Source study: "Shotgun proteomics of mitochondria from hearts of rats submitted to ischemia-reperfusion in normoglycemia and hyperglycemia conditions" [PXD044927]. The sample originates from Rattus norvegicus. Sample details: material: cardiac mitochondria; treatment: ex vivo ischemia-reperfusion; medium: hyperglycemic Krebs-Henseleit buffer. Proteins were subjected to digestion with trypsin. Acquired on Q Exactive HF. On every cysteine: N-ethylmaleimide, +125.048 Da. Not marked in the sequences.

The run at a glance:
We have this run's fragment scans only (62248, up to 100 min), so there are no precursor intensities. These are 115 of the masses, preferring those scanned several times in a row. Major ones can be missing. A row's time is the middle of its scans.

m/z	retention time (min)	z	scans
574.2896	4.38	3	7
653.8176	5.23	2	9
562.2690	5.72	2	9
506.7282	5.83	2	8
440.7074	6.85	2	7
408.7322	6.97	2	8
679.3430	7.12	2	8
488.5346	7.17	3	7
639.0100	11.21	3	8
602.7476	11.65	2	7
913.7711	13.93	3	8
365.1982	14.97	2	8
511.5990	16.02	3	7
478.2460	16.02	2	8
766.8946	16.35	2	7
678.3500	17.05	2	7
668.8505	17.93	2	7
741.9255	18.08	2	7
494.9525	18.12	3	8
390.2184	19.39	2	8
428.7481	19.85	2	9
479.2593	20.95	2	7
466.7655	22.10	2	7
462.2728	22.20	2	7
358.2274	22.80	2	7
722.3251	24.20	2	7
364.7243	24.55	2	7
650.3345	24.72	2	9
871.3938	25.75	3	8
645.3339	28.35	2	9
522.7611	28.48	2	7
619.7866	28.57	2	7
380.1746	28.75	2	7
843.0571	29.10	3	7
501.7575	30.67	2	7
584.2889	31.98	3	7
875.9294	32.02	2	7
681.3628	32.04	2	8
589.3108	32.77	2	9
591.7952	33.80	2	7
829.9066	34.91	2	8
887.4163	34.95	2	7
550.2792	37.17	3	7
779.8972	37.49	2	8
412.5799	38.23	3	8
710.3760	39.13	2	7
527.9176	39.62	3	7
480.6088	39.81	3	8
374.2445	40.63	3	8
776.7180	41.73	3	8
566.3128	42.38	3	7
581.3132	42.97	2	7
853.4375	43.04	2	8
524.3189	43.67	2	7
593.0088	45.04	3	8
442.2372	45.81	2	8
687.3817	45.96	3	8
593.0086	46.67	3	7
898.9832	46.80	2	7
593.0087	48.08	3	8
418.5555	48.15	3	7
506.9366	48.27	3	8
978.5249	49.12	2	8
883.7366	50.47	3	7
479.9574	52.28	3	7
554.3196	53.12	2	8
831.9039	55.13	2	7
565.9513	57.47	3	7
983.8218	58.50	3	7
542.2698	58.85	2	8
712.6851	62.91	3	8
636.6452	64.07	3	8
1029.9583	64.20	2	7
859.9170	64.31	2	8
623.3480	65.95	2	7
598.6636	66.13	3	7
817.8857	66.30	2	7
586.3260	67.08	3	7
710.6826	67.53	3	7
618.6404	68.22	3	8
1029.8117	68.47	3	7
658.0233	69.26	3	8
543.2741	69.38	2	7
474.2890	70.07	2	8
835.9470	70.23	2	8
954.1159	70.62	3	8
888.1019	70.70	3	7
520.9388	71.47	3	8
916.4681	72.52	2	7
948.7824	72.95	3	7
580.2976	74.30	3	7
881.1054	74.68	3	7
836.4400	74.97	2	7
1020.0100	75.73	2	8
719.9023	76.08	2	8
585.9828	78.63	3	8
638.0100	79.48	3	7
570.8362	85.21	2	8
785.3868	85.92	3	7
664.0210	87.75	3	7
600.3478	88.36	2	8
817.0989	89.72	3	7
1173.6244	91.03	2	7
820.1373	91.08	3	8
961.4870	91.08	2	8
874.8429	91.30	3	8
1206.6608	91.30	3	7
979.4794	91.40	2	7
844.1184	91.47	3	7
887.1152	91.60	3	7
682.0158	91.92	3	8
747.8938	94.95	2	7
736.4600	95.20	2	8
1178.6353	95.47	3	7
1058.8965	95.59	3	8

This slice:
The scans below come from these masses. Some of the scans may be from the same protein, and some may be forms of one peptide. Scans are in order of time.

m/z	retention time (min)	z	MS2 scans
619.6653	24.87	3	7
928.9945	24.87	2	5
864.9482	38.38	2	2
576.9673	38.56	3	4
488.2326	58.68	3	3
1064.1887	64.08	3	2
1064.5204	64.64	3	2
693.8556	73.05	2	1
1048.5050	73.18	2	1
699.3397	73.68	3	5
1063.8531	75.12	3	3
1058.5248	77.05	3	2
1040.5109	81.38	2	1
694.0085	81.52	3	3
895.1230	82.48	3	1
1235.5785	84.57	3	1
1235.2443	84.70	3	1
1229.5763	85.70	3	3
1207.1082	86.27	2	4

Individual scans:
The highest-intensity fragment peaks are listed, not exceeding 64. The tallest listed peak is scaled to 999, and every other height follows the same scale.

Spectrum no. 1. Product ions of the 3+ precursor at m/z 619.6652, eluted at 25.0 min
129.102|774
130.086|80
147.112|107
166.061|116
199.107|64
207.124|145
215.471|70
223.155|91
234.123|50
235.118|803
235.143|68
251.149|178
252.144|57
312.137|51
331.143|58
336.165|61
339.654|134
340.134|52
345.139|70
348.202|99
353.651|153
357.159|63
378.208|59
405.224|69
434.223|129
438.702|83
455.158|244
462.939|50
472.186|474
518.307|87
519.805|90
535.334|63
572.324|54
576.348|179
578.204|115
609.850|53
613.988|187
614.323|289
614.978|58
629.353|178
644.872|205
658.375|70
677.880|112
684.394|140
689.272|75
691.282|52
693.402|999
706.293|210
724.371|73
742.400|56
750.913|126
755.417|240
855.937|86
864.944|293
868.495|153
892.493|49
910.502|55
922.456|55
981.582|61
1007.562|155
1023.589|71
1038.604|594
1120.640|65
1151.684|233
Interpretation: KCDPHIGLLHR[+28.0313]GTEK 0.85
Fragment annotation:
m/z 147.112: y(1)
m/z 434.223: y(4)
m/z 755.417: y(6)
m/z 378.208: y(6)++
m/z 868.495: y(7)
m/z 981.582: y(8)
m/z 1038.604: y(9)
m/z 519.805: y(9)++
m/z 1151.684: y(10)
m/z 576.348: y(10)++
m/z 644.872: y(11)++
m/z 693.402: y(12)++
m/z 750.913: y(13)++
m/z 864.944: y(14)++
m/z 357.159: b(2)
m/z 472.186: b(3)
m/z 706.293: b(5)
m/z 353.651: b(5)++
m/z 438.702: b(7)++
m/z 855.937: b(14)++
m/z 129.102: y(1)-H2O
m/z 130.086: y(1)-NH3
m/z 684.394: y(12)-H2O++
m/z 742.400: y(13)-NH3++
m/z 340.134: b(2)-NH3
m/z 455.158: b(3)-NH3
m/z 689.272: b(5)-NH3
m/z 345.139: b(5)-NH3++
m/z 613.988: precursor-NH3+++
m/z 207.124: int. PH-CO
m/z 223.155: int. HI-CO
m/z 235.118: int. PH
m/z 251.149: int. HI
m/z 348.202: int. PHI
m/z 405.224: int. PHIG
m/z 518.307: int. PHIGL
m/z 578.204: int. CDPH
m/z 614.323: precursor-NH3+++ isotope

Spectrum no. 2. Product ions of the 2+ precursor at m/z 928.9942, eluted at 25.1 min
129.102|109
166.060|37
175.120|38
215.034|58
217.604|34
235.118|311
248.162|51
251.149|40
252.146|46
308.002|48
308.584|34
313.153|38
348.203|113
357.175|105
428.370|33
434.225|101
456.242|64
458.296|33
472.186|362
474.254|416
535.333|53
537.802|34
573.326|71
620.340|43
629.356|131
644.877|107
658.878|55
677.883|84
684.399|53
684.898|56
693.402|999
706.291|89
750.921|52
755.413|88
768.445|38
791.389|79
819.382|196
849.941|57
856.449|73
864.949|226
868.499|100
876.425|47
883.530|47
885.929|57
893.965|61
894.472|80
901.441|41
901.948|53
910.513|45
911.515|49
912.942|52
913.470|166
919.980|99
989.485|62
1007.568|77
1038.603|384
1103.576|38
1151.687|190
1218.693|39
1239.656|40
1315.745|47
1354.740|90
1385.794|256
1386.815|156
The same neutral mass as scan 1, at another charge and at about the same time. The peaks in common include scan 1's y(6), y(7), y(9), y(10), y(11)++, y(12)++, y(13)++ and y(14)++.
Interpretation: KCDPHIGLLHR[+28.0313]GTEK 0.85
Fragment annotation:
m/z 434.225: y(4)
m/z 755.413: y(6)
m/z 868.499: y(7)
m/z 1038.603: y(9)
m/z 1151.687: y(10)
m/z 644.877: y(11)++
m/z 1385.794: y(12)
m/z 693.402: y(12)++
m/z 750.921: y(13)++
m/z 864.949: y(14)++
m/z 472.186: b(3)
m/z 706.291: b(5)
m/z 819.382: b(6)
m/z 989.485: b(8)
m/z 129.102: y(1)-H2O
m/z 684.399: y(12)-H2O++
m/z 791.389: a(6)
m/z 919.980: precursor-H2O++
m/z 235.118: int. PH
m/z 251.149: int. HI
m/z 348.203: int. PHI
m/z 684.898: y(12)-H2O++ isotope

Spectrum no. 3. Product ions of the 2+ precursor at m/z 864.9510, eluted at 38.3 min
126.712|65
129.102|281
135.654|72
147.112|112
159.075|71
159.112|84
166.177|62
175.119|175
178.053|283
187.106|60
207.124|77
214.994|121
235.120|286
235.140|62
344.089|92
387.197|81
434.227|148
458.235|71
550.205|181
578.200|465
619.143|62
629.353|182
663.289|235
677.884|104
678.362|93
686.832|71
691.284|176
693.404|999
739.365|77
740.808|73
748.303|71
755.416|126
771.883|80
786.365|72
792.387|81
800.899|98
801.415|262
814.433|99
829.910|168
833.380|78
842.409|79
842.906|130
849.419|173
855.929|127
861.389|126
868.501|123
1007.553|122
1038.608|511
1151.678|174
Compared with scan 1, this peptide measures about 128.09 Da lighter. Shared peaks include scan 1's y(1), y(4), y(6), y(7), y(9), y(10) and y(12)++. Moved by the same mass: scan 1's b(5) to 578.200 (b(4) here).
Interpretation: CDPHIGLLHR[+28.0313]GTEK 0.85
Fragment annotation:
m/z 147.112: y(1)
m/z 434.227: y(4)
m/z 755.416: y(6)
m/z 868.501: y(7)
m/z 1038.608: y(9)
m/z 1151.678: y(10)
m/z 693.404: y(12)++
m/z 344.089: b(2)
m/z 578.200: b(4)
m/z 691.284: b(5)
m/z 748.303: b(6)
m/z 861.389: b(7)
m/z 129.102: y(1)-H2O
m/z 550.205: a(4)
m/z 663.289: a(5)
m/z 855.929: precursor-H2O++
m/z 159.075: int. GT
m/z 207.124: int. PH-CO
m/z 235.120: int. PH

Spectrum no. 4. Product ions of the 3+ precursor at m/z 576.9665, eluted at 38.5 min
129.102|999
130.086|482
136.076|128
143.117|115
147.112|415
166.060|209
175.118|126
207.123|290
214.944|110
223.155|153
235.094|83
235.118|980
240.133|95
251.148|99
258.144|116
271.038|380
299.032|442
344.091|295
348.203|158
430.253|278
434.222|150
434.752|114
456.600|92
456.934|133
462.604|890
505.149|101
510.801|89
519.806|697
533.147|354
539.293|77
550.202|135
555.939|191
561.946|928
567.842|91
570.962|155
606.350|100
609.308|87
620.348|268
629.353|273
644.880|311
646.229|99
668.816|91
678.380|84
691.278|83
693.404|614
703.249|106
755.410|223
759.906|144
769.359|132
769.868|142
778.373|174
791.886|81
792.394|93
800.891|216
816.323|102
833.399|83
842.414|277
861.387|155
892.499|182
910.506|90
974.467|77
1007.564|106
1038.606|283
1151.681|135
The same neutral mass as scan 3, in a different charge state and at about the same time. Recurring here: scan 3's b(5), b(7), y(1), y(4), y(6), y(9), y(10) and y(12)++.
Interpretation: CDPHIGLLHR[+28.0313]GTEK 0.85
Fragment annotation:
m/z 147.112: y(1)
m/z 434.222: y(4)
m/z 755.410: y(6)
m/z 434.752: y(7)++
m/z 1038.606: y(9)
m/z 519.806: y(9)++
m/z 1151.681: y(10)
m/z 644.880: y(11)++
m/z 430.253: y(11)+++
m/z 693.404: y(12)++
m/z 462.604: y(12)+++
m/z 344.091: b(2)
m/z 691.278: b(5)
m/z 861.387: b(7)
m/z 974.467: b(8)
m/z 791.886: b(13)++
m/z 129.102: y(1)-H2O
m/z 130.086: y(1)-NH3
m/z 258.144: y(2)-H2O
m/z 510.801: y(9)-H2O++
m/z 567.842: y(10)-NH3++
m/z 833.399: a(7)
m/z 570.962: precursor-H2O+++
m/z 348.203: int. PHI
m/z 792.394: b(13)++ isotope

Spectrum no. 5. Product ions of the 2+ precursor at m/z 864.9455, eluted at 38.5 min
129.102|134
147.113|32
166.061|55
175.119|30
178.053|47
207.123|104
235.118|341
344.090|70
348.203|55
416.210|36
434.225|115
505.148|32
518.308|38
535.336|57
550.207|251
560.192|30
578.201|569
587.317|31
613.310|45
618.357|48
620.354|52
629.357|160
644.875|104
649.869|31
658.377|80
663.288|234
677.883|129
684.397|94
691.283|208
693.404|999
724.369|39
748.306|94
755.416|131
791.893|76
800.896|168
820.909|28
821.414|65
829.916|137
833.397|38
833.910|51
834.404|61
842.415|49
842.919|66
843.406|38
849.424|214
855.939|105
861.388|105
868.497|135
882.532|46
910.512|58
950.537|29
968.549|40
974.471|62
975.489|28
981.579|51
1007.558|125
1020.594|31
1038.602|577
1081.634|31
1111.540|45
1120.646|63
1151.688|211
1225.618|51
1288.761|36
Same neutral mass as scan 4, at another charge and at about the same time. Recurring here: scan 4's b(13)++, y(1), y(4), y(6), y(9), y(10), y(11)++ and y(12)++.
Interpretation: CDPHIGLLHR[+28.0313]GTEK 0.90
Fragment annotation:
m/z 147.113: y(1)
m/z 434.225: y(4)
m/z 618.357: y(5)
m/z 755.416: y(6)
m/z 868.497: y(7)
m/z 981.579: y(8)
m/z 1038.602: y(9)
m/z 1151.688: y(10)
m/z 1288.761: y(11)
m/z 644.875: y(11)++
m/z 693.404: y(12)++
m/z 344.090: b(2)
m/z 578.201: b(4)
m/z 691.283: b(5)
m/z 748.306: b(6)
m/z 861.388: b(7)
m/z 974.471: b(8)
m/z 1111.540: b(9)
m/z 791.893: b(13)++
m/z 129.102: y(1)-H2O
m/z 416.210: y(4)-H2O
m/z 1020.594: y(9)-H2O
m/z 684.397: y(12)-H2O++
m/z 560.192: b(4)-H2O
m/z 550.207: a(4)
m/z 663.288: a(5)
m/z 833.397: a(7)
m/z 855.939: precursor-H2O++
m/z 207.123: int. PH-CO
m/z 235.118: int. PH
m/z 348.203: int. PHI
m/z 518.308: int. PHIGL

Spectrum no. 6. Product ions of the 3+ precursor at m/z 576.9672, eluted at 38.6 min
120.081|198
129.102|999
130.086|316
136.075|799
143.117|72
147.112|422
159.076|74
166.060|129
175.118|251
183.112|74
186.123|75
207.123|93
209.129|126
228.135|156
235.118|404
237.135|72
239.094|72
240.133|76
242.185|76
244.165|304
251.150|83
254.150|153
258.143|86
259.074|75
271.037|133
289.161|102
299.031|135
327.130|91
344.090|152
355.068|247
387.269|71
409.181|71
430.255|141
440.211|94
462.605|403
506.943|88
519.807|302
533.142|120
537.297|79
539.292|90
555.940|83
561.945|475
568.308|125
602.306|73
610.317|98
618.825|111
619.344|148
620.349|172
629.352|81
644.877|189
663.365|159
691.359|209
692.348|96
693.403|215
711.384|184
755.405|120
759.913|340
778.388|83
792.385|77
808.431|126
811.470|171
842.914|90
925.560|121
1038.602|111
Interpretation: CDPHIGLLHR[+28.0313]GTEK 0.35
Fragment annotation:
m/z 147.112: y(1)
m/z 1038.602: y(9)
m/z 519.807: y(9)++
m/z 644.877: y(11)++
m/z 430.255: y(11)+++
m/z 693.403: y(12)++
m/z 462.605: y(12)+++
m/z 344.090: b(2)
m/z 129.102: y(1)-H2O
m/z 130.086: y(1)-NH3
m/z 258.143: y(2)-H2O

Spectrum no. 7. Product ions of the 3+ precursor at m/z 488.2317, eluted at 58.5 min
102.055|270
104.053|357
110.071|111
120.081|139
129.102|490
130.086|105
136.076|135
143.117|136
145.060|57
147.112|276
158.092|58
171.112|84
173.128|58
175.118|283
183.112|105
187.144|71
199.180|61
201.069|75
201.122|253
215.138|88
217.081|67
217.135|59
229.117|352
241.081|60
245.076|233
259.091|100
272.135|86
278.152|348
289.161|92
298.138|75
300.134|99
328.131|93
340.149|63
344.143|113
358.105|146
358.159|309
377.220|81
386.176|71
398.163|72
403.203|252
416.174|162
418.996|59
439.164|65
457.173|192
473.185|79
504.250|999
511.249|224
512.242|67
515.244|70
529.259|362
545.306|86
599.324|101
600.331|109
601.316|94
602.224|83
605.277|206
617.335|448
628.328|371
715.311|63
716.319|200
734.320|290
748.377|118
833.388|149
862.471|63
Interpretation: IDEVEEMLTNNR 0.99
Fragment annotation:
m/z 175.118: y(1)
m/z 289.161: y(2)
m/z 403.203: y(3)
m/z 504.250: y(4)
m/z 617.335: y(5)
m/z 748.377: y(6)
m/z 229.117: b(2)
m/z 358.159: b(3)
m/z 715.311: b(6)
m/z 158.092: y(1)-NH3
m/z 272.135: y(2)-NH3
m/z 386.176: y(3)-NH3
m/z 599.324: y(5)-H2O
m/z 340.149: b(3)-H2O
m/z 201.122: a(2)
m/z 344.143: int. DEV
m/z 473.185: int. DEVE
m/z 102.055: Imm-E
m/z 104.053: Imm-M
Another precursor seems to contribute: DGDKLVVECVMK/3 at m/z 487.58, with y(1) 147.112, y(2) 278.152, y(3) 377.220, b(4) 416.174, b(5) 529.259, y(4) 605.277, b(6) 628.328, y(5) 734.320, y(6) 833.388

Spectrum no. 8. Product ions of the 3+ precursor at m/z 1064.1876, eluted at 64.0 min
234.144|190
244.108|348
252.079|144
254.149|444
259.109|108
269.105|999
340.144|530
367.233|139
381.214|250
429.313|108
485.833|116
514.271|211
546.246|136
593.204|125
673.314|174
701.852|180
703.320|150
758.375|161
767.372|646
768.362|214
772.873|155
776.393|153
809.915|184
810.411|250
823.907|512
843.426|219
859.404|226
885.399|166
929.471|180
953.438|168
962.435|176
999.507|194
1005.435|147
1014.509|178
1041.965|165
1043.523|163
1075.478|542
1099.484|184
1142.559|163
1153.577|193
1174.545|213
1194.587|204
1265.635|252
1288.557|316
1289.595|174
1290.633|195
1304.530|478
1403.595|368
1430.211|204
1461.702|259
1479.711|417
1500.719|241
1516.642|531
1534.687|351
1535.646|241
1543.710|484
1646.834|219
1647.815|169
Interpretation: MHAAYIRPGGVHQDLPLGLM[+15.9949]DDIYEFSK selected as M+1 0.90
Fragment annotation:
m/z 234.144: y(2)
m/z 381.214: y(3)
m/z 673.314: y(5)
m/z 1543.710: y(13)
m/z 269.105: b(2)
m/z 340.144: b(3)
m/z 843.426: b(7)
m/z 1153.577: b(11)
m/z 1290.633: b(12)
m/z 767.372: b(14)++
m/z 1646.834: b(15)
m/z 823.907: b(15)++
m/z 1099.484: y(9)-CH4SO
m/z 758.375: b(14)-H2O++

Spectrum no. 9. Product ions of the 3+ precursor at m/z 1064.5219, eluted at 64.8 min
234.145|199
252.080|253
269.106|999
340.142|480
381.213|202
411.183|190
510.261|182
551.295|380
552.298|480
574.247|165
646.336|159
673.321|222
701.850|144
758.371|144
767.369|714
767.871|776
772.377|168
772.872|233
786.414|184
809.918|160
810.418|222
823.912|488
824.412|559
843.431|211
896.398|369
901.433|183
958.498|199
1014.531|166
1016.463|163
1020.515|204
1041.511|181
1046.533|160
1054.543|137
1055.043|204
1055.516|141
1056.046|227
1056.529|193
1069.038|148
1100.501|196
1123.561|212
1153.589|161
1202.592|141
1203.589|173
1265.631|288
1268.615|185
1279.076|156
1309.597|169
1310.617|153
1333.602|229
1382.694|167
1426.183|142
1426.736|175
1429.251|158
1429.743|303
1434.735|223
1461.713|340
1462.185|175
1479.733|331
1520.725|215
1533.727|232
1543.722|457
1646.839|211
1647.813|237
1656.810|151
Interpretation: MHAAYIRPGGVHQ[+0.9840]DLPLGLM[+15.9949]DDIYEFSK selected as M+1 0.45 / MHAAYIRPGGVHQDLPLGLM[+15.9949]DDIYEFSK selected as M+2 0.45
Fragment annotation (first sequence):
m/z 234.145: y(2)
m/z 381.213: y(3)
m/z 510.261: y(4)
m/z 673.321: y(5)
m/z 786.414: y(6)
m/z 901.433: y(7)
m/z 1016.463: y(8)
m/z 1333.602: y(11)
m/z 1543.722: y(13)
m/z 772.377: y(13)++
m/z 1656.810: y(14)
m/z 1426.183: y(25)++
m/z 1461.713: y(26)++
m/z 269.106: b(2)
m/z 340.142: b(3)
m/z 411.183: b(4)
m/z 574.247: b(5)
m/z 843.431: b(7)
m/z 1054.543: b(10)
m/z 1153.589: b(11)
m/z 767.871: b(14)++
m/z 1647.813: b(15)
m/z 824.412: b(15)++
m/z 1014.531: b(19)++
m/z 1382.694: y(12)-CH4SO
m/z 1479.733: y(13)-CH4SO
m/z 701.850: b(13)-NH3++
m/z 772.872: y(13)++ isotope

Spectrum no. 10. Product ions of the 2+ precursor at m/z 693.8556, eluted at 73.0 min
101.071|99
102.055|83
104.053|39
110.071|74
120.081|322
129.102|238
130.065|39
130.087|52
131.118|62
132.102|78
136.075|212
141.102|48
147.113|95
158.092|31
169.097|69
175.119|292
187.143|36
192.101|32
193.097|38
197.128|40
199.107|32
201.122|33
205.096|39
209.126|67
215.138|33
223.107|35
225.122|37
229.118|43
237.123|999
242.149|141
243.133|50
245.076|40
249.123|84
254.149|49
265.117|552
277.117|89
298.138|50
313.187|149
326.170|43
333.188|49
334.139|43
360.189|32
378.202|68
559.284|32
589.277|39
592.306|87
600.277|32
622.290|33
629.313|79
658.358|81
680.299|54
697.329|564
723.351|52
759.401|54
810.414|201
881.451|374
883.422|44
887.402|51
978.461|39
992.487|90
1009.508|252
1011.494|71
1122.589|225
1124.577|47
Interpretation: TYLQALPYFDR 0.99
Fragment annotation:
m/z 175.119: y(1)
m/z 600.277: y(4)
m/z 697.329: y(5)
m/z 810.414: y(6)
m/z 881.451: y(7)
m/z 1009.508: y(8)
m/z 1122.589: y(9)
m/z 265.117: b(2)
m/z 378.202: b(3)
m/z 158.092: y(1)-NH3
m/z 680.299: y(5)-NH3
m/z 992.487: y(8)-NH3
m/z 360.189: b(3)-H2O
m/z 559.284: b(5)-H2O
m/z 237.123: a(2)
m/z 242.149: int. LQ
m/z 313.187: int. LQA
m/z 101.071: Imm-Q
m/z 120.081: Imm-F
m/z 136.075: Imm-Y

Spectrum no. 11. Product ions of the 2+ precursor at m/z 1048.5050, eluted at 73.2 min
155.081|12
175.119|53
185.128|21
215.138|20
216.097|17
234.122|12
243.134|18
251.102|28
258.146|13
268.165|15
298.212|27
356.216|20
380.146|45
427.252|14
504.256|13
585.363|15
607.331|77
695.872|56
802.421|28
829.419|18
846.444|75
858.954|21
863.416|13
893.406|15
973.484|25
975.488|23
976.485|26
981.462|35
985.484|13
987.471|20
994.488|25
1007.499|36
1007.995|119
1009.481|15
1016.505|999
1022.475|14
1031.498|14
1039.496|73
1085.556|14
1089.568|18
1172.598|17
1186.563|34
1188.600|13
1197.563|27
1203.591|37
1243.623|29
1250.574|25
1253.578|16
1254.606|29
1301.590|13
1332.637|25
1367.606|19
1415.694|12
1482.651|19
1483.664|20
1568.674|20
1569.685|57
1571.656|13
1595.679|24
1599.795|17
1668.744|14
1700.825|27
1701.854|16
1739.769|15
Interpretation: NFSLRIDEVEEM[+15.9949]LTNNR 0.90
Fragment annotation:
m/z 175.119: y(1)
m/z 504.256: y(4)
m/z 893.406: y(7)
m/z 1022.475: y(8)
m/z 1250.574: y(10)
m/z 846.444: b(7)
m/z 975.488: b(8)
m/z 1203.591: b(10)
m/z 1332.637: b(11)
m/z 1301.590: y(11)-CH4SO
m/z 829.419: b(7)-NH3
m/z 1186.563: b(10)-NH3
m/z 234.122: a(2)
m/z 1016.505: precursor-CH4SO++
m/z 1039.496: precursor-H2O++
m/z 976.485: b(8) isotope

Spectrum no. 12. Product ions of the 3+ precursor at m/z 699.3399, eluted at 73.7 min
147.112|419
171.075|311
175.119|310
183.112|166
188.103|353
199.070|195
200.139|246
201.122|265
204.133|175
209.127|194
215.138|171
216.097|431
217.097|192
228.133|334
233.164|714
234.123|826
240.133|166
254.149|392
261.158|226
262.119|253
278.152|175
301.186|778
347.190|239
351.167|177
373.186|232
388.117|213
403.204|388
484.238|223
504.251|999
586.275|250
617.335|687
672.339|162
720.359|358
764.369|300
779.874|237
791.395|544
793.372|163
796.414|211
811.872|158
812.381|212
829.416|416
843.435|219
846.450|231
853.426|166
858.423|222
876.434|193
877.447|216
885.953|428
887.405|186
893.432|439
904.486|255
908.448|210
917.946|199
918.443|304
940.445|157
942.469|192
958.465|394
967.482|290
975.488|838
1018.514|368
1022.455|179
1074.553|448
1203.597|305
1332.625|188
Same neutral mass as scan 11, in a different charge state. The peaks in common include scan 11's b(7), b(8), b(10), y(1), y(4) and y(8).
Interpretation: NFSLRIDEVEEM[+15.9949]LTNNR 0.99
Fragment annotation:
m/z 175.119: y(1)
m/z 403.204: y(3)
m/z 504.251: y(4)
m/z 617.335: y(5)
m/z 764.369: y(6)
m/z 1022.455: y(8)
m/z 917.946: y(15)++
m/z 262.119: b(2)
m/z 846.450: b(7)
m/z 975.488: b(8)
m/z 1074.553: b(9)
m/z 1203.597: b(10)
m/z 885.953: y(15)-CH4SO++
m/z 829.416: b(7)-NH3
m/z 958.465: b(8)-NH3
m/z 234.123: a(2)
m/z 918.443: y(15)++ isotope
Another precursor seems to contribute: LNKDDPIGNINLAMEIAEK/3 at m/z 700.03, with y(1) 147.112, b(2) 228.133, y(3) 347.190, y(6) 720.359, y(7) 791.395, b(7) 796.414, b(9) 967.482

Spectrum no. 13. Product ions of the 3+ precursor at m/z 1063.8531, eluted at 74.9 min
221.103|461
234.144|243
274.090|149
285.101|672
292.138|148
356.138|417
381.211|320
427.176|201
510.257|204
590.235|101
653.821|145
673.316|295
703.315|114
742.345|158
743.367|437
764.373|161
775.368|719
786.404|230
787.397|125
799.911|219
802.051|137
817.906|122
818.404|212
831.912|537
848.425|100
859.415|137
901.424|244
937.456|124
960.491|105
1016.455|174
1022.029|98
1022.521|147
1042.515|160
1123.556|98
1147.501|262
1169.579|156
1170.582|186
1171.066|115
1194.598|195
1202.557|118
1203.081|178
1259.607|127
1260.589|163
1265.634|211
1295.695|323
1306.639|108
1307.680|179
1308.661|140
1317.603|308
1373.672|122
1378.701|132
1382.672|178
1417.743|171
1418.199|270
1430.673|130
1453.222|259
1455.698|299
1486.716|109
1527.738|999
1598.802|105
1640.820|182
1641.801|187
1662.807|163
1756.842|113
Interpretation: M[+15.9949]HAAYIRPGGVHQDLPLGLMDDIYEFSK 0.99
Fragment annotation:
m/z 234.144: y(2)
m/z 381.211: y(3)
m/z 510.257: y(4)
m/z 673.316: y(5)
m/z 786.404: y(6)
m/z 901.424: y(7)
m/z 1016.455: y(8)
m/z 1147.501: y(9)
m/z 1260.589: y(10)
m/z 1317.603: y(11)
m/z 1430.673: y(12)
m/z 1527.738: y(13)
m/z 764.373: y(13)++
m/z 1640.820: y(14)
m/z 1453.222: y(26)++
m/z 285.101: b(2)
m/z 356.138: b(3)
m/z 427.176: b(4)
m/z 590.235: b(5)
m/z 703.315: b(6)
m/z 859.415: b(7)
m/z 1169.579: b(11)
m/z 1306.639: b(12)
m/z 653.821: b(12)++
m/z 775.368: b(14)++
m/z 1662.807: b(15)
m/z 831.912: b(15)++
m/z 1022.029: b(19)++
m/z 1202.557: b(22)++
m/z 1373.672: y(24)-NH3++
m/z 221.103: b(2)-CH4SO
m/z 292.138: b(3)-CH4SO
m/z 1042.515: precursor-CH4SO+++
m/z 1170.582: b(11) isotope

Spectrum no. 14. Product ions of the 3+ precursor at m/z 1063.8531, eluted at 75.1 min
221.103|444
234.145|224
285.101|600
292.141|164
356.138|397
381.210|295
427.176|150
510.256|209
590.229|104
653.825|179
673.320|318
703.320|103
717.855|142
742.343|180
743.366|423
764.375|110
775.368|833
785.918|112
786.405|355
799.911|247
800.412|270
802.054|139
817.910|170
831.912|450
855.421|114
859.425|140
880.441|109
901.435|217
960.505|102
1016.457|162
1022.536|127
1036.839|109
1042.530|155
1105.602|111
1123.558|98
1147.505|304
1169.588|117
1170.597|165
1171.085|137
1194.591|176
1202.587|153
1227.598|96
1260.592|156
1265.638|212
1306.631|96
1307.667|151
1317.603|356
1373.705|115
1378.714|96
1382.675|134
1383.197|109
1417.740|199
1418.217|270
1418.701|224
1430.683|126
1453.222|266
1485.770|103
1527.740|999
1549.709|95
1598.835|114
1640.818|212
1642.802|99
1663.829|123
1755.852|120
Same precursor as scan 13 and at about the same time. The peaks in common include scan 13's y(9), y(10), y(11), y(12), y(13), y(13)++, y(14) and y(26)++.
Interpretation: M[+15.9949]HAAYIRPGGVHQDLPLGLMDDIYEFSK 0.99
Fragment annotation:
m/z 234.145: y(2)
m/z 381.210: y(3)
m/z 510.256: y(4)
m/z 673.320: y(5)
m/z 786.405: y(6)
m/z 901.435: y(7)
m/z 1016.457: y(8)
m/z 1147.505: y(9)
m/z 1260.592: y(10)
m/z 1317.603: y(11)
m/z 1430.683: y(12)
m/z 1527.740: y(13)
m/z 764.375: y(13)++
m/z 1640.818: y(14)
m/z 1755.852: y(15)
m/z 1453.222: y(26)++
m/z 285.101: b(2)
m/z 356.138: b(3)
m/z 427.176: b(4)
m/z 703.320: b(6)
m/z 859.425: b(7)
m/z 1169.588: b(11)
m/z 1306.631: b(12)
m/z 653.825: b(12)++
m/z 717.855: b(13)++
m/z 775.368: b(14)++
m/z 831.912: b(15)++
m/z 880.441: b(16)++
m/z 1202.587: b(22)++
m/z 221.103: b(2)-CH4SO
m/z 292.141: b(3)-CH4SO
m/z 1170.597: b(11) isotope

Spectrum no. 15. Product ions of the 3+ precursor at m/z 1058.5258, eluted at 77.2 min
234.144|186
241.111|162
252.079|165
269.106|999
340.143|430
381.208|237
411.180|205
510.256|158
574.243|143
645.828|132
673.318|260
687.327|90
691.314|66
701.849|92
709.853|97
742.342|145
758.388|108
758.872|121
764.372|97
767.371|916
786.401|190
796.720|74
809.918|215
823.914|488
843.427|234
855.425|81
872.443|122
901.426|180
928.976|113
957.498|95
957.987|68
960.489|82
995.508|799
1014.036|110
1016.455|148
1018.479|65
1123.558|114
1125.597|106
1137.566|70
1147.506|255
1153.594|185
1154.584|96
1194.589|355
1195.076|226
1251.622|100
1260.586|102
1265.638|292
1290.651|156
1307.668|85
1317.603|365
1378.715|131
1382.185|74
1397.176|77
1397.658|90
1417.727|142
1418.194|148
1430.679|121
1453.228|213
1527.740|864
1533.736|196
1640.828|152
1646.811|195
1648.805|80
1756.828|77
Relative to scan 13, this peptide measures about 15.98 Da lighter. Shared peaks include that scan's y(9), y(10), y(11), y(12), y(13), y(13)++, y(14) and y(26)++. Shifted by that mass: that scan's b(5) to 574.243, b(6) to 687.327, b(7) to 843.427, b(11) to 1153.594, b(12) to 1290.651.
Interpretation: MHAAYIRPGGVHQDLPLGLMDDIYEFSK 0.99
Fragment annotation:
m/z 234.144: y(2)
m/z 381.208: y(3)
m/z 510.256: y(4)
m/z 673.318: y(5)
m/z 786.401: y(6)
m/z 901.426: y(7)
m/z 1016.455: y(8)
m/z 1147.506: y(9)
m/z 1260.586: y(10)
m/z 1317.603: y(11)
m/z 1430.679: y(12)
m/z 1527.740: y(13)
m/z 764.372: y(13)++
m/z 1640.828: y(14)
m/z 1382.185: y(24)++
m/z 1453.228: y(26)++
m/z 269.106: b(2)
m/z 340.143: b(3)
m/z 411.180: b(4)
m/z 574.243: b(5)
m/z 687.327: b(6)
m/z 843.427: b(7)
m/z 1153.594: b(11)
m/z 1290.651: b(12)
m/z 645.828: b(12)++
m/z 709.853: b(13)++
m/z 1533.736: b(14)
m/z 767.371: b(14)++
m/z 1646.811: b(15)
m/z 823.914: b(15)++
m/z 872.443: b(16)++
m/z 928.976: b(17)++
m/z 957.498: b(18)++
m/z 1014.036: b(19)++
m/z 1194.589: b(22)++
m/z 1397.176: b(25)++
m/z 241.111: a(2)
m/z 1125.597: a(11)

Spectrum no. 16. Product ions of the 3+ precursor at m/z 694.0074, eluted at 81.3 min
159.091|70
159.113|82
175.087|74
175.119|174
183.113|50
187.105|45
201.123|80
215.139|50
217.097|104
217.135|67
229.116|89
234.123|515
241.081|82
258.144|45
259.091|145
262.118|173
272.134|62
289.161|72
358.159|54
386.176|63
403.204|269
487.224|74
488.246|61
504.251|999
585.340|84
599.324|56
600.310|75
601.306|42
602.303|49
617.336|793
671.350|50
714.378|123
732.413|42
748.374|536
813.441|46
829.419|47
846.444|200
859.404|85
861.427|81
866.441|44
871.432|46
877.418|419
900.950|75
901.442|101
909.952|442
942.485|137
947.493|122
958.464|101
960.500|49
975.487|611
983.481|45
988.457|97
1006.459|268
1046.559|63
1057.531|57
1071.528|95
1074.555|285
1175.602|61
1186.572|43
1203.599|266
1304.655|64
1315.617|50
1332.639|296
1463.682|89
Against scan 11, the neutral mass is about 16.00 Da lighter. The peaks in common include scan 11's b(7), b(8), b(10), b(11), y(1) and y(4). Shifted by that mass: that scan's y(7) to 877.418, y(8) to 1006.459.
Interpretation: NFSLRIDEVEEMLTNNR 0.99
Fragment annotation:
m/z 175.119: y(1)
m/z 289.161: y(2)
m/z 403.204: y(3)
m/z 504.251: y(4)
m/z 617.336: y(5)
m/z 748.374: y(6)
m/z 877.418: y(7)
m/z 1006.459: y(8)
m/z 866.441: y(14)++
m/z 909.952: y(15)++
m/z 983.481: y(16)++
m/z 262.118: b(2)
m/z 846.444: b(7)
m/z 975.487: b(8)
m/z 488.246: b(8)++
m/z 1074.555: b(9)
m/z 1203.599: b(10)
m/z 602.303: b(10)++
m/z 1332.639: b(11)
m/z 1463.682: b(12)
m/z 272.134: y(2)-NH3
m/z 386.176: y(3)-NH3
m/z 487.224: y(4)-NH3
m/z 599.324: y(5)-H2O
m/z 600.310: y(5)-NH3
m/z 859.404: y(7)-H2O
m/z 988.457: y(8)-H2O
m/z 900.950: y(15)-H2O++
m/z 901.442: y(15)-NH3++
m/z 601.306: b(5)-NH3
m/z 829.419: b(7)-NH3
m/z 958.464: b(8)-NH3
m/z 1057.531: b(9)-NH3
m/z 1186.572: b(10)-NH3
m/z 1315.617: b(11)-NH3
m/z 234.123: a(2)
m/z 947.493: a(8)
m/z 1046.559: a(9)
m/z 1175.602: a(10)
m/z 183.113: int. SL-H2O
m/z 201.123: int. SL
m/z 215.139: int. LT
m/z 229.116: int. ID
m/z 241.081: int. EE-H2O
m/z 259.091: int. EE
m/z 358.159: int. IDE

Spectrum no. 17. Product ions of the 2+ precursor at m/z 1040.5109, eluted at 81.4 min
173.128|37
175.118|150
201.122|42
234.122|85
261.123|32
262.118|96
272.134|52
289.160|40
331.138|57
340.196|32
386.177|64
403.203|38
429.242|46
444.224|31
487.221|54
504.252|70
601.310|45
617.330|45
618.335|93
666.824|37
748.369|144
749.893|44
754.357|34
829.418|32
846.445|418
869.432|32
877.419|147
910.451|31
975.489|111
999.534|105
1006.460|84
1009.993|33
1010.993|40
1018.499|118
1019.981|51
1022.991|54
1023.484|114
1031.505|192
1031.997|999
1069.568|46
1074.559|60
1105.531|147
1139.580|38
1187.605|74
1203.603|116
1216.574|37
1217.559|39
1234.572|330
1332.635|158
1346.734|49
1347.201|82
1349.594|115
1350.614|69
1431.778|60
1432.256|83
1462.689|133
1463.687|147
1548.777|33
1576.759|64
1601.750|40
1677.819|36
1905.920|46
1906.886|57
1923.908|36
The same neutral mass as scan 16, in a different charge state and at about the same time. Shared peaks include scan 16's y(1), y(2), y(3), y(4), y(5), y(6), y(7) and y(8).
Interpretation: NFSLRIDEVEEMLTNNR 0.99
Fragment annotation:
m/z 175.118: y(1)
m/z 289.160: y(2)
m/z 403.203: y(3)
m/z 504.252: y(4)
m/z 617.330: y(5)
m/z 748.369: y(6)
m/z 877.419: y(7)
m/z 1006.460: y(8)
m/z 1105.531: y(9)
m/z 1234.572: y(10)
m/z 1349.594: y(11)
m/z 1462.689: y(12)
m/z 262.118: b(2)
m/z 618.335: b(5)
m/z 846.445: b(7)
m/z 975.489: b(8)
m/z 1074.559: b(9)
m/z 1203.603: b(10)
m/z 1332.635: b(11)
m/z 666.824: b(11)++
m/z 1463.687: b(12)
m/z 1576.759: b(13)
m/z 1677.819: b(14)
m/z 1905.920: b(16)
m/z 272.134: y(2)-NH3
m/z 386.177: y(3)-NH3
m/z 487.221: y(4)-NH3
m/z 1216.574: y(10)-H2O
m/z 1217.559: y(10)-NH3
m/z 1601.750: y(13)-NH3
m/z 331.138: b(3)-H2O
m/z 444.224: b(4)-H2O
m/z 601.310: b(5)-NH3
m/z 829.418: b(7)-NH3
m/z 234.122: a(2)
m/z 1548.777: a(13)
m/z 1031.505: precursor-H2O++
m/z 1031.997: precursor-NH3++
m/z 173.128: int. SL-CO
m/z 201.122: int. SL

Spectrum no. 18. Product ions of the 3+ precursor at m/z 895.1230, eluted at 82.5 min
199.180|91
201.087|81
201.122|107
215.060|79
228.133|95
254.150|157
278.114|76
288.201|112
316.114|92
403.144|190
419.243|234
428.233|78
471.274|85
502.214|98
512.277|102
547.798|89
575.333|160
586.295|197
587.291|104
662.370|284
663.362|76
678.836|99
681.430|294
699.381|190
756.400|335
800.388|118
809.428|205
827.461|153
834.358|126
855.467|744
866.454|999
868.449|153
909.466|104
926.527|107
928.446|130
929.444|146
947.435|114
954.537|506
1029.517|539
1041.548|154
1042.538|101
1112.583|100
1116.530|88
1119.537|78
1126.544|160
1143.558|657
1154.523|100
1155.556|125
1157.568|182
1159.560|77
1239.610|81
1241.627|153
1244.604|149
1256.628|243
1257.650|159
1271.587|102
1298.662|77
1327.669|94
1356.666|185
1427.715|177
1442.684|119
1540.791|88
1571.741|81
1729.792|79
Interpretation: NRTVDIGVVSAEDALNYGFSGVMLR 0.99
Fragment annotation:
m/z 288.201: y(2)
m/z 419.243: y(3)
m/z 575.333: y(5)
m/z 662.370: y(6)
m/z 809.428: y(7)
m/z 866.454: y(8)
m/z 1029.517: y(9)
m/z 1143.558: y(10)
m/z 1256.628: y(11)
m/z 1327.669: y(12)
m/z 1442.684: y(13)
m/z 1571.741: y(14)
m/z 1729.792: y(16)
m/z 471.274: b(4)
m/z 586.295: b(5)
m/z 699.381: b(6)
m/z 756.400: b(7)
m/z 855.467: b(8)
m/z 428.233: b(8)++
m/z 954.537: b(9)
m/z 1041.548: b(10)
m/z 1241.627: b(12)
m/z 1356.666: b(13)
m/z 678.836: b(13)++
m/z 1427.715: b(14)
m/z 1540.791: b(15)
m/z 909.466: b(17)++
m/z 1126.544: y(10)-NH3
m/z 1239.610: y(11)-NH3
m/z 512.277: b(10)-H2O++
m/z 547.798: b(11)-H2O++
m/z 929.444: b(18)-NH3++
m/z 201.087: int. AE
m/z 201.122: int. TV
m/z 228.133: int. LN
m/z 278.114: int. NY
m/z 316.114: int. AED
m/z 403.144: int. SAED

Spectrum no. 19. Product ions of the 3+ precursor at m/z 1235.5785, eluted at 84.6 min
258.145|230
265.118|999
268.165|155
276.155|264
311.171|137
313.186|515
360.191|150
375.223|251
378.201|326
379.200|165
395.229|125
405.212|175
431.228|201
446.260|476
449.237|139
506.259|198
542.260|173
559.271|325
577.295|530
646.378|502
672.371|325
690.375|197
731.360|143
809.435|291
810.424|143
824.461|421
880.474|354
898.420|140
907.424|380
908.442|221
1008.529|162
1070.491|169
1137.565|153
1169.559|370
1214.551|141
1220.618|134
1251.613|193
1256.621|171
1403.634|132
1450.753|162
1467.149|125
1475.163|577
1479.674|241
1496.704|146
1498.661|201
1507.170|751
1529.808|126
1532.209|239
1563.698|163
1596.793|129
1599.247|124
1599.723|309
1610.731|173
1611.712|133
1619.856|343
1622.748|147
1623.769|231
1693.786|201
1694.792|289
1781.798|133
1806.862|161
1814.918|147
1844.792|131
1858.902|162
Interpretation: TYLQALPYFDRLDYVSM[+15.9949]MCNEQAYSLAVEK selected as M+2 0.70 / TYLQALPYFDRLDYVSMM[+15.9949]CNEQAYSLAVEK selected as M+2 0.25
Fragment annotation (first sequence):
m/z 276.155: y(2)
m/z 375.223: y(3)
m/z 446.260: y(4)
m/z 646.378: y(6)
m/z 809.435: y(7)
m/z 880.474: y(8)
m/z 1008.529: y(9)
m/z 1137.565: y(10)
m/z 1251.613: y(11)
m/z 1479.674: y(12)
m/z 1610.731: y(13)
m/z 1844.792: y(15)
m/z 1507.170: y(24)++
m/z 1563.698: y(25)++
m/z 1599.247: y(26)++
m/z 265.118: b(2)
m/z 378.201: b(3)
m/z 506.259: b(4)
m/z 577.295: b(5)
m/z 690.375: b(6)
m/z 1596.793: b(13)
m/z 1858.902: b(15)
m/z 258.145: y(2)-H2O
m/z 1475.163: y(24)-CH4SO++
m/z 1498.661: y(24)-NH3++
m/z 360.191: b(3)-H2O
m/z 672.371: b(6)-H2O
m/z 1403.634: b(22)-NH3++
m/z 313.186: int. LQA
m/z 405.212: int. YLQ

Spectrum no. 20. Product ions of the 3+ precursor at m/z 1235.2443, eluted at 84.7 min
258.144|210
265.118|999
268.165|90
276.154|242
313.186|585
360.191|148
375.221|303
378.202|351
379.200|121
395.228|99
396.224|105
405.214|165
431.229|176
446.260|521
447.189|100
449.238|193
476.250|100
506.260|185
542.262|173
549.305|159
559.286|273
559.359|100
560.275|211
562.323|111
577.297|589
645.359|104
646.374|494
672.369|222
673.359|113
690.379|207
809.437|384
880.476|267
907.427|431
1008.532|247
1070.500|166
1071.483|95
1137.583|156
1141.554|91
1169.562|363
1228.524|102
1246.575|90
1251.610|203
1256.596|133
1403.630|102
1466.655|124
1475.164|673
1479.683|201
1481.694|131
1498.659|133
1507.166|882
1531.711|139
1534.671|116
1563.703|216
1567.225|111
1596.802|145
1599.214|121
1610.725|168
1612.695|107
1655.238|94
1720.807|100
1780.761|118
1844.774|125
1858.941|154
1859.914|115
Interpretation: TYLQALPYFDRLDYVSM[+15.9949]MCNEQAYSLAVEK selected as M+1 0.80 / TYLQALPYFDRLDYVSMM[+15.9949]CNEQAYSLAVEK selected as M+1 0.20
Fragment annotation (first sequence):
m/z 276.154: y(2)
m/z 375.221: y(3)
m/z 446.260: y(4)
m/z 646.374: y(6)
m/z 809.437: y(7)
m/z 880.476: y(8)
m/z 1008.532: y(9)
m/z 1137.583: y(10)
m/z 1251.610: y(11)
m/z 1479.683: y(12)
m/z 1610.725: y(13)
m/z 1844.774: y(15)
m/z 1507.166: y(24)++
m/z 1563.703: y(25)++
m/z 1599.214: y(26)++
m/z 265.118: b(2)
m/z 378.202: b(3)
m/z 506.260: b(4)
m/z 577.297: b(5)
m/z 690.379: b(6)
m/z 1596.802: b(13)
m/z 1858.941: b(15)
m/z 258.144: y(2)-H2O
m/z 1475.164: y(24)-CH4SO++
m/z 1498.659: y(24)-NH3++
m/z 1531.711: y(25)-CH4SO++
m/z 1567.225: y(26)-CH4SO++
m/z 360.191: b(3)-H2O
m/z 559.286: b(5)-H2O
m/z 560.275: b(5)-NH3
m/z 672.369: b(6)-H2O
m/z 673.359: b(6)-NH3
m/z 549.305: a(5)
m/z 313.186: int. LQA
m/z 405.214: int. YLQ
m/z 476.250: int. YLQA

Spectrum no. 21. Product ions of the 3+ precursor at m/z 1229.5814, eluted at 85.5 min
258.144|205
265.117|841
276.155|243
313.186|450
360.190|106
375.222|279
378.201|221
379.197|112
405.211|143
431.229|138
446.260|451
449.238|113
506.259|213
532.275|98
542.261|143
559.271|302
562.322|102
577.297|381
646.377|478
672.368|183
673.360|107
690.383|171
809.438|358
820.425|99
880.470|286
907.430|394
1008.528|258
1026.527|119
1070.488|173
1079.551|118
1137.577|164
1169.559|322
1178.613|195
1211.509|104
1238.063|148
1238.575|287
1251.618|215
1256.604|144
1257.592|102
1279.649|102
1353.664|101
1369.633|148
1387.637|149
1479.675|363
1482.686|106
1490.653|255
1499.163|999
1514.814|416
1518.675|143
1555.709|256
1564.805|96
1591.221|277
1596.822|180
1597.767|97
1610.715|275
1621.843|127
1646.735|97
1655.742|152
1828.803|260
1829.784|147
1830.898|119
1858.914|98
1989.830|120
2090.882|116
Interpretation: TYLQALPYFDRLDYVSMMCNEQAYSLAVEK 0.99
Fragment annotation:
m/z 276.155: y(2)
m/z 375.222: y(3)
m/z 446.260: y(4)
m/z 646.377: y(6)
m/z 809.438: y(7)
m/z 880.470: y(8)
m/z 1008.528: y(9)
m/z 1137.577: y(10)
m/z 1251.618: y(11)
m/z 1479.675: y(12)
m/z 1610.715: y(13)
m/z 1828.803: y(15)
m/z 2090.882: y(17)
m/z 1238.063: y(20)++
m/z 1499.163: y(24)++
m/z 1555.709: y(25)++
m/z 1591.221: y(26)++
m/z 265.117: b(2)
m/z 378.201: b(3)
m/z 506.259: b(4)
m/z 577.297: b(5)
m/z 690.383: b(6)
m/z 1596.822: b(13)
m/z 1858.914: b(15)
m/z 258.144: y(2)-H2O
m/z 1490.653: y(24)-NH3++
m/z 1646.735: y(27)-NH3++
m/z 360.190: b(3)-H2O
m/z 672.368: b(6)-H2O
m/z 673.360: b(6)-NH3
m/z 1079.551: b(9)-H2O
m/z 313.186: int. LQA
m/z 405.211: int. YLQ
m/z 1238.575: y(20)++ isotope

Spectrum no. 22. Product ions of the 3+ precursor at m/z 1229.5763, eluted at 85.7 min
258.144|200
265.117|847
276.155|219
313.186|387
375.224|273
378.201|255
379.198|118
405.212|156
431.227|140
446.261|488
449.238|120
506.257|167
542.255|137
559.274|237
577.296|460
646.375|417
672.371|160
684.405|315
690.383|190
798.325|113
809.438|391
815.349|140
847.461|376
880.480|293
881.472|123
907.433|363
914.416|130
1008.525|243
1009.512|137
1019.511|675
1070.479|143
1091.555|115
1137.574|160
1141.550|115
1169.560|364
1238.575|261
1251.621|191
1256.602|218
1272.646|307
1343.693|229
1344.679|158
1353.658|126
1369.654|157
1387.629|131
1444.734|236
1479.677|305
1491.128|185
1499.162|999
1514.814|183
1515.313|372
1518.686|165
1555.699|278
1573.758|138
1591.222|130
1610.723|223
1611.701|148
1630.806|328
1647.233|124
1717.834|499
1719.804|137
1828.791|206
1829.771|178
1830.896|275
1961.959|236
Same precursor as scan 21 and at about the same time. The peaks in common include that scan's y(10), y(11), y(12), y(13), y(15), y(24)++, y(25)++ and y(26)++.
Interpretation: TYLQALPYFDRLDYVSMMCNEQAYSLAVEK 0.99
Fragment annotation:
m/z 276.155: y(2)
m/z 375.224: y(3)
m/z 446.261: y(4)
m/z 646.375: y(6)
m/z 809.438: y(7)
m/z 880.480: y(8)
m/z 1008.525: y(9)
m/z 1137.574: y(10)
m/z 1251.621: y(11)
m/z 1479.677: y(12)
m/z 1610.723: y(13)
m/z 1828.791: y(15)
m/z 1499.162: y(24)++
m/z 1555.699: y(25)++
m/z 1591.222: y(26)++
m/z 265.117: b(2)
m/z 378.201: b(3)
m/z 506.257: b(4)
m/z 577.296: b(5)
m/z 690.383: b(6)
m/z 258.144: y(2)-H2O
m/z 672.371: b(6)-H2O
m/z 313.186: int. LQA
m/z 405.212: int. YLQ

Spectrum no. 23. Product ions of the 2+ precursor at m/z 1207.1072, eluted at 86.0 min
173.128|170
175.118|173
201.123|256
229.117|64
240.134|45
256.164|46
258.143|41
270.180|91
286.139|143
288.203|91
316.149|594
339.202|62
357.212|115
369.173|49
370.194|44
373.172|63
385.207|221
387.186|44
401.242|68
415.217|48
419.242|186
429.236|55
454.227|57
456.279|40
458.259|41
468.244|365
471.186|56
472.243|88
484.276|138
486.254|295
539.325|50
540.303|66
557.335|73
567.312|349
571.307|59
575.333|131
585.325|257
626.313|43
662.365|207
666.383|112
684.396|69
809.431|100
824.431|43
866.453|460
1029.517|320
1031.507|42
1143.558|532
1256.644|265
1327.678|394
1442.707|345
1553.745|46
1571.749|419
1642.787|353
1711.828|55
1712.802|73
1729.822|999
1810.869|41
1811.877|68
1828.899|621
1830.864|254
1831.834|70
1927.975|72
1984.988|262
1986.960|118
Against scan 18, this peptide measures about 270.15 Da lighter. Shared peaks include scan 18's y(8), y(9), y(10), y(11), y(12), y(13), y(14) and y(16). Moved by the same mass: that scan's b(4) to 201.123 (b(2) here), b(5) to 316.149 (b(3) here), b(6) to 429.236 (b(4) here), b(7) to 486.254 (b(5) here), b(8) to 585.325 (b(6) here).
Interpretation: TVDIGVVSAEDALNYGFSGVMLR 0.99
Fragment annotation:
m/z 175.118: y(1)
m/z 288.203: y(2)
m/z 419.242: y(3)
m/z 575.333: y(5)
m/z 662.365: y(6)
m/z 809.431: y(7)
m/z 866.453: y(8)
m/z 1029.517: y(9)
m/z 1143.558: y(10)
m/z 1256.644: y(11)
m/z 1327.678: y(12)
m/z 1442.707: y(13)
m/z 1571.749: y(14)
m/z 1642.787: y(15)
m/z 1729.822: y(16)
m/z 1828.899: y(17)
m/z 1984.988: y(19)
m/z 201.123: b(2)
m/z 316.149: b(3)
m/z 429.236: b(4)
m/z 486.254: b(5)
m/z 585.325: b(6)
m/z 684.396: b(7)
m/z 1553.745: y(14)-H2O
m/z 1712.802: y(16)-NH3
m/z 1810.869: y(17)-H2O
m/z 1811.877: y(17)-NH3
m/z 468.244: b(5)-H2O
m/z 567.312: b(6)-H2O
m/z 666.383: b(7)-H2O
m/z 173.128: a(2)
m/z 401.242: a(4)
m/z 458.259: a(5)
m/z 229.117: int. DI
m/z 240.134: int. VSA-H2O
m/z 256.164: int. GVV
m/z 258.143: int. VSA
m/z 270.180: int. IGV
m/z 286.139: int. DIG
m/z 357.212: int. VVSA
m/z 385.207: int. VDIG
m/z 387.186: int. VSAE

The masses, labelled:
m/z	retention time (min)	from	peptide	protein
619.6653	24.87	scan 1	KCDPHIGLLHR[+28.0313]GTEK	Ndufs2
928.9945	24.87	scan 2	KCDPHIGLLHR[+28.0313]GTEK	Ndufs2
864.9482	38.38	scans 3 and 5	CDPHIGLLHR[+28.0313]GTEK	Ndufs2
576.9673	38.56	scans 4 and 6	CDPHIGLLHR[+28.0313]GTEK	Ndufs2
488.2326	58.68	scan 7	IDEVEEMLTNNR	Ndufs2
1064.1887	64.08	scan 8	MHAAYIRPGGVHQDLPLGLM[+15.9949]DDIYEFSK selected as M+1	Ndufs2
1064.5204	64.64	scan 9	MHAAYIRPGGVHQ[+0.9840]DLPLGLM[+15.9949]DDIYEFSK selected as M+1 (uncertain)	Ndufs2
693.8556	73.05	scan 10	TYLQALPYFDR	Ndufs2
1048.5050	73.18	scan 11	NFSLRIDEVEEM[+15.9949]LTNNR	Ndufs2
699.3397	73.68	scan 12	NFSLRIDEVEEM[+15.9949]LTNNR	Ndufs2
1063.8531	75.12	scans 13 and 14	M[+15.9949]HAAYIRPGGVHQDLPLGLMDDIYEFSK	Ndufs2
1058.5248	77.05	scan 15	MHAAYIRPGGVHQDLPLGLMDDIYEFSK	Ndufs2
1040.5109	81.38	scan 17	NFSLRIDEVEEMLTNNR	Ndufs2
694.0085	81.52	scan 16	NFSLRIDEVEEMLTNNR	Ndufs2
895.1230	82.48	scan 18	NRTVDIGVVSAEDALNYGFSGVMLR	Ndufs2
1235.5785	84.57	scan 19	TYLQALPYFDRLDYVSM[+15.9949]MCNEQAYSLAVEK selected as M+2 (site uncertain)	Ndufs2
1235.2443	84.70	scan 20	TYLQALPYFDRLDYVSM[+15.9949]MCNEQAYSLAVEK selected as M+1 (site uncertain)	Ndufs2
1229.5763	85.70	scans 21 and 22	TYLQALPYFDRLDYVSMMCNEQAYSLAVEK	Ndufs2
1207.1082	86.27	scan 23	TVDIGVVSAEDALNYGFSGVMLR	Ndufs2

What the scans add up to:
- Scans 1, 2, 3, 4, 5, 7, 8, 9, 10, 11, 12, 13, 14, 15, 16, 17, 18, 19, 20, 21, 22 and 23: 9 peptides of NADH dehydrogenase [ubiquinone] iron-sulfur protein 2, mitochondrial (Ndufs2, Q641Y2). These scans cover residues 108-122, 128-157, 222-266 and 270-294 of its 463 residues. Scan 6 may belong here too.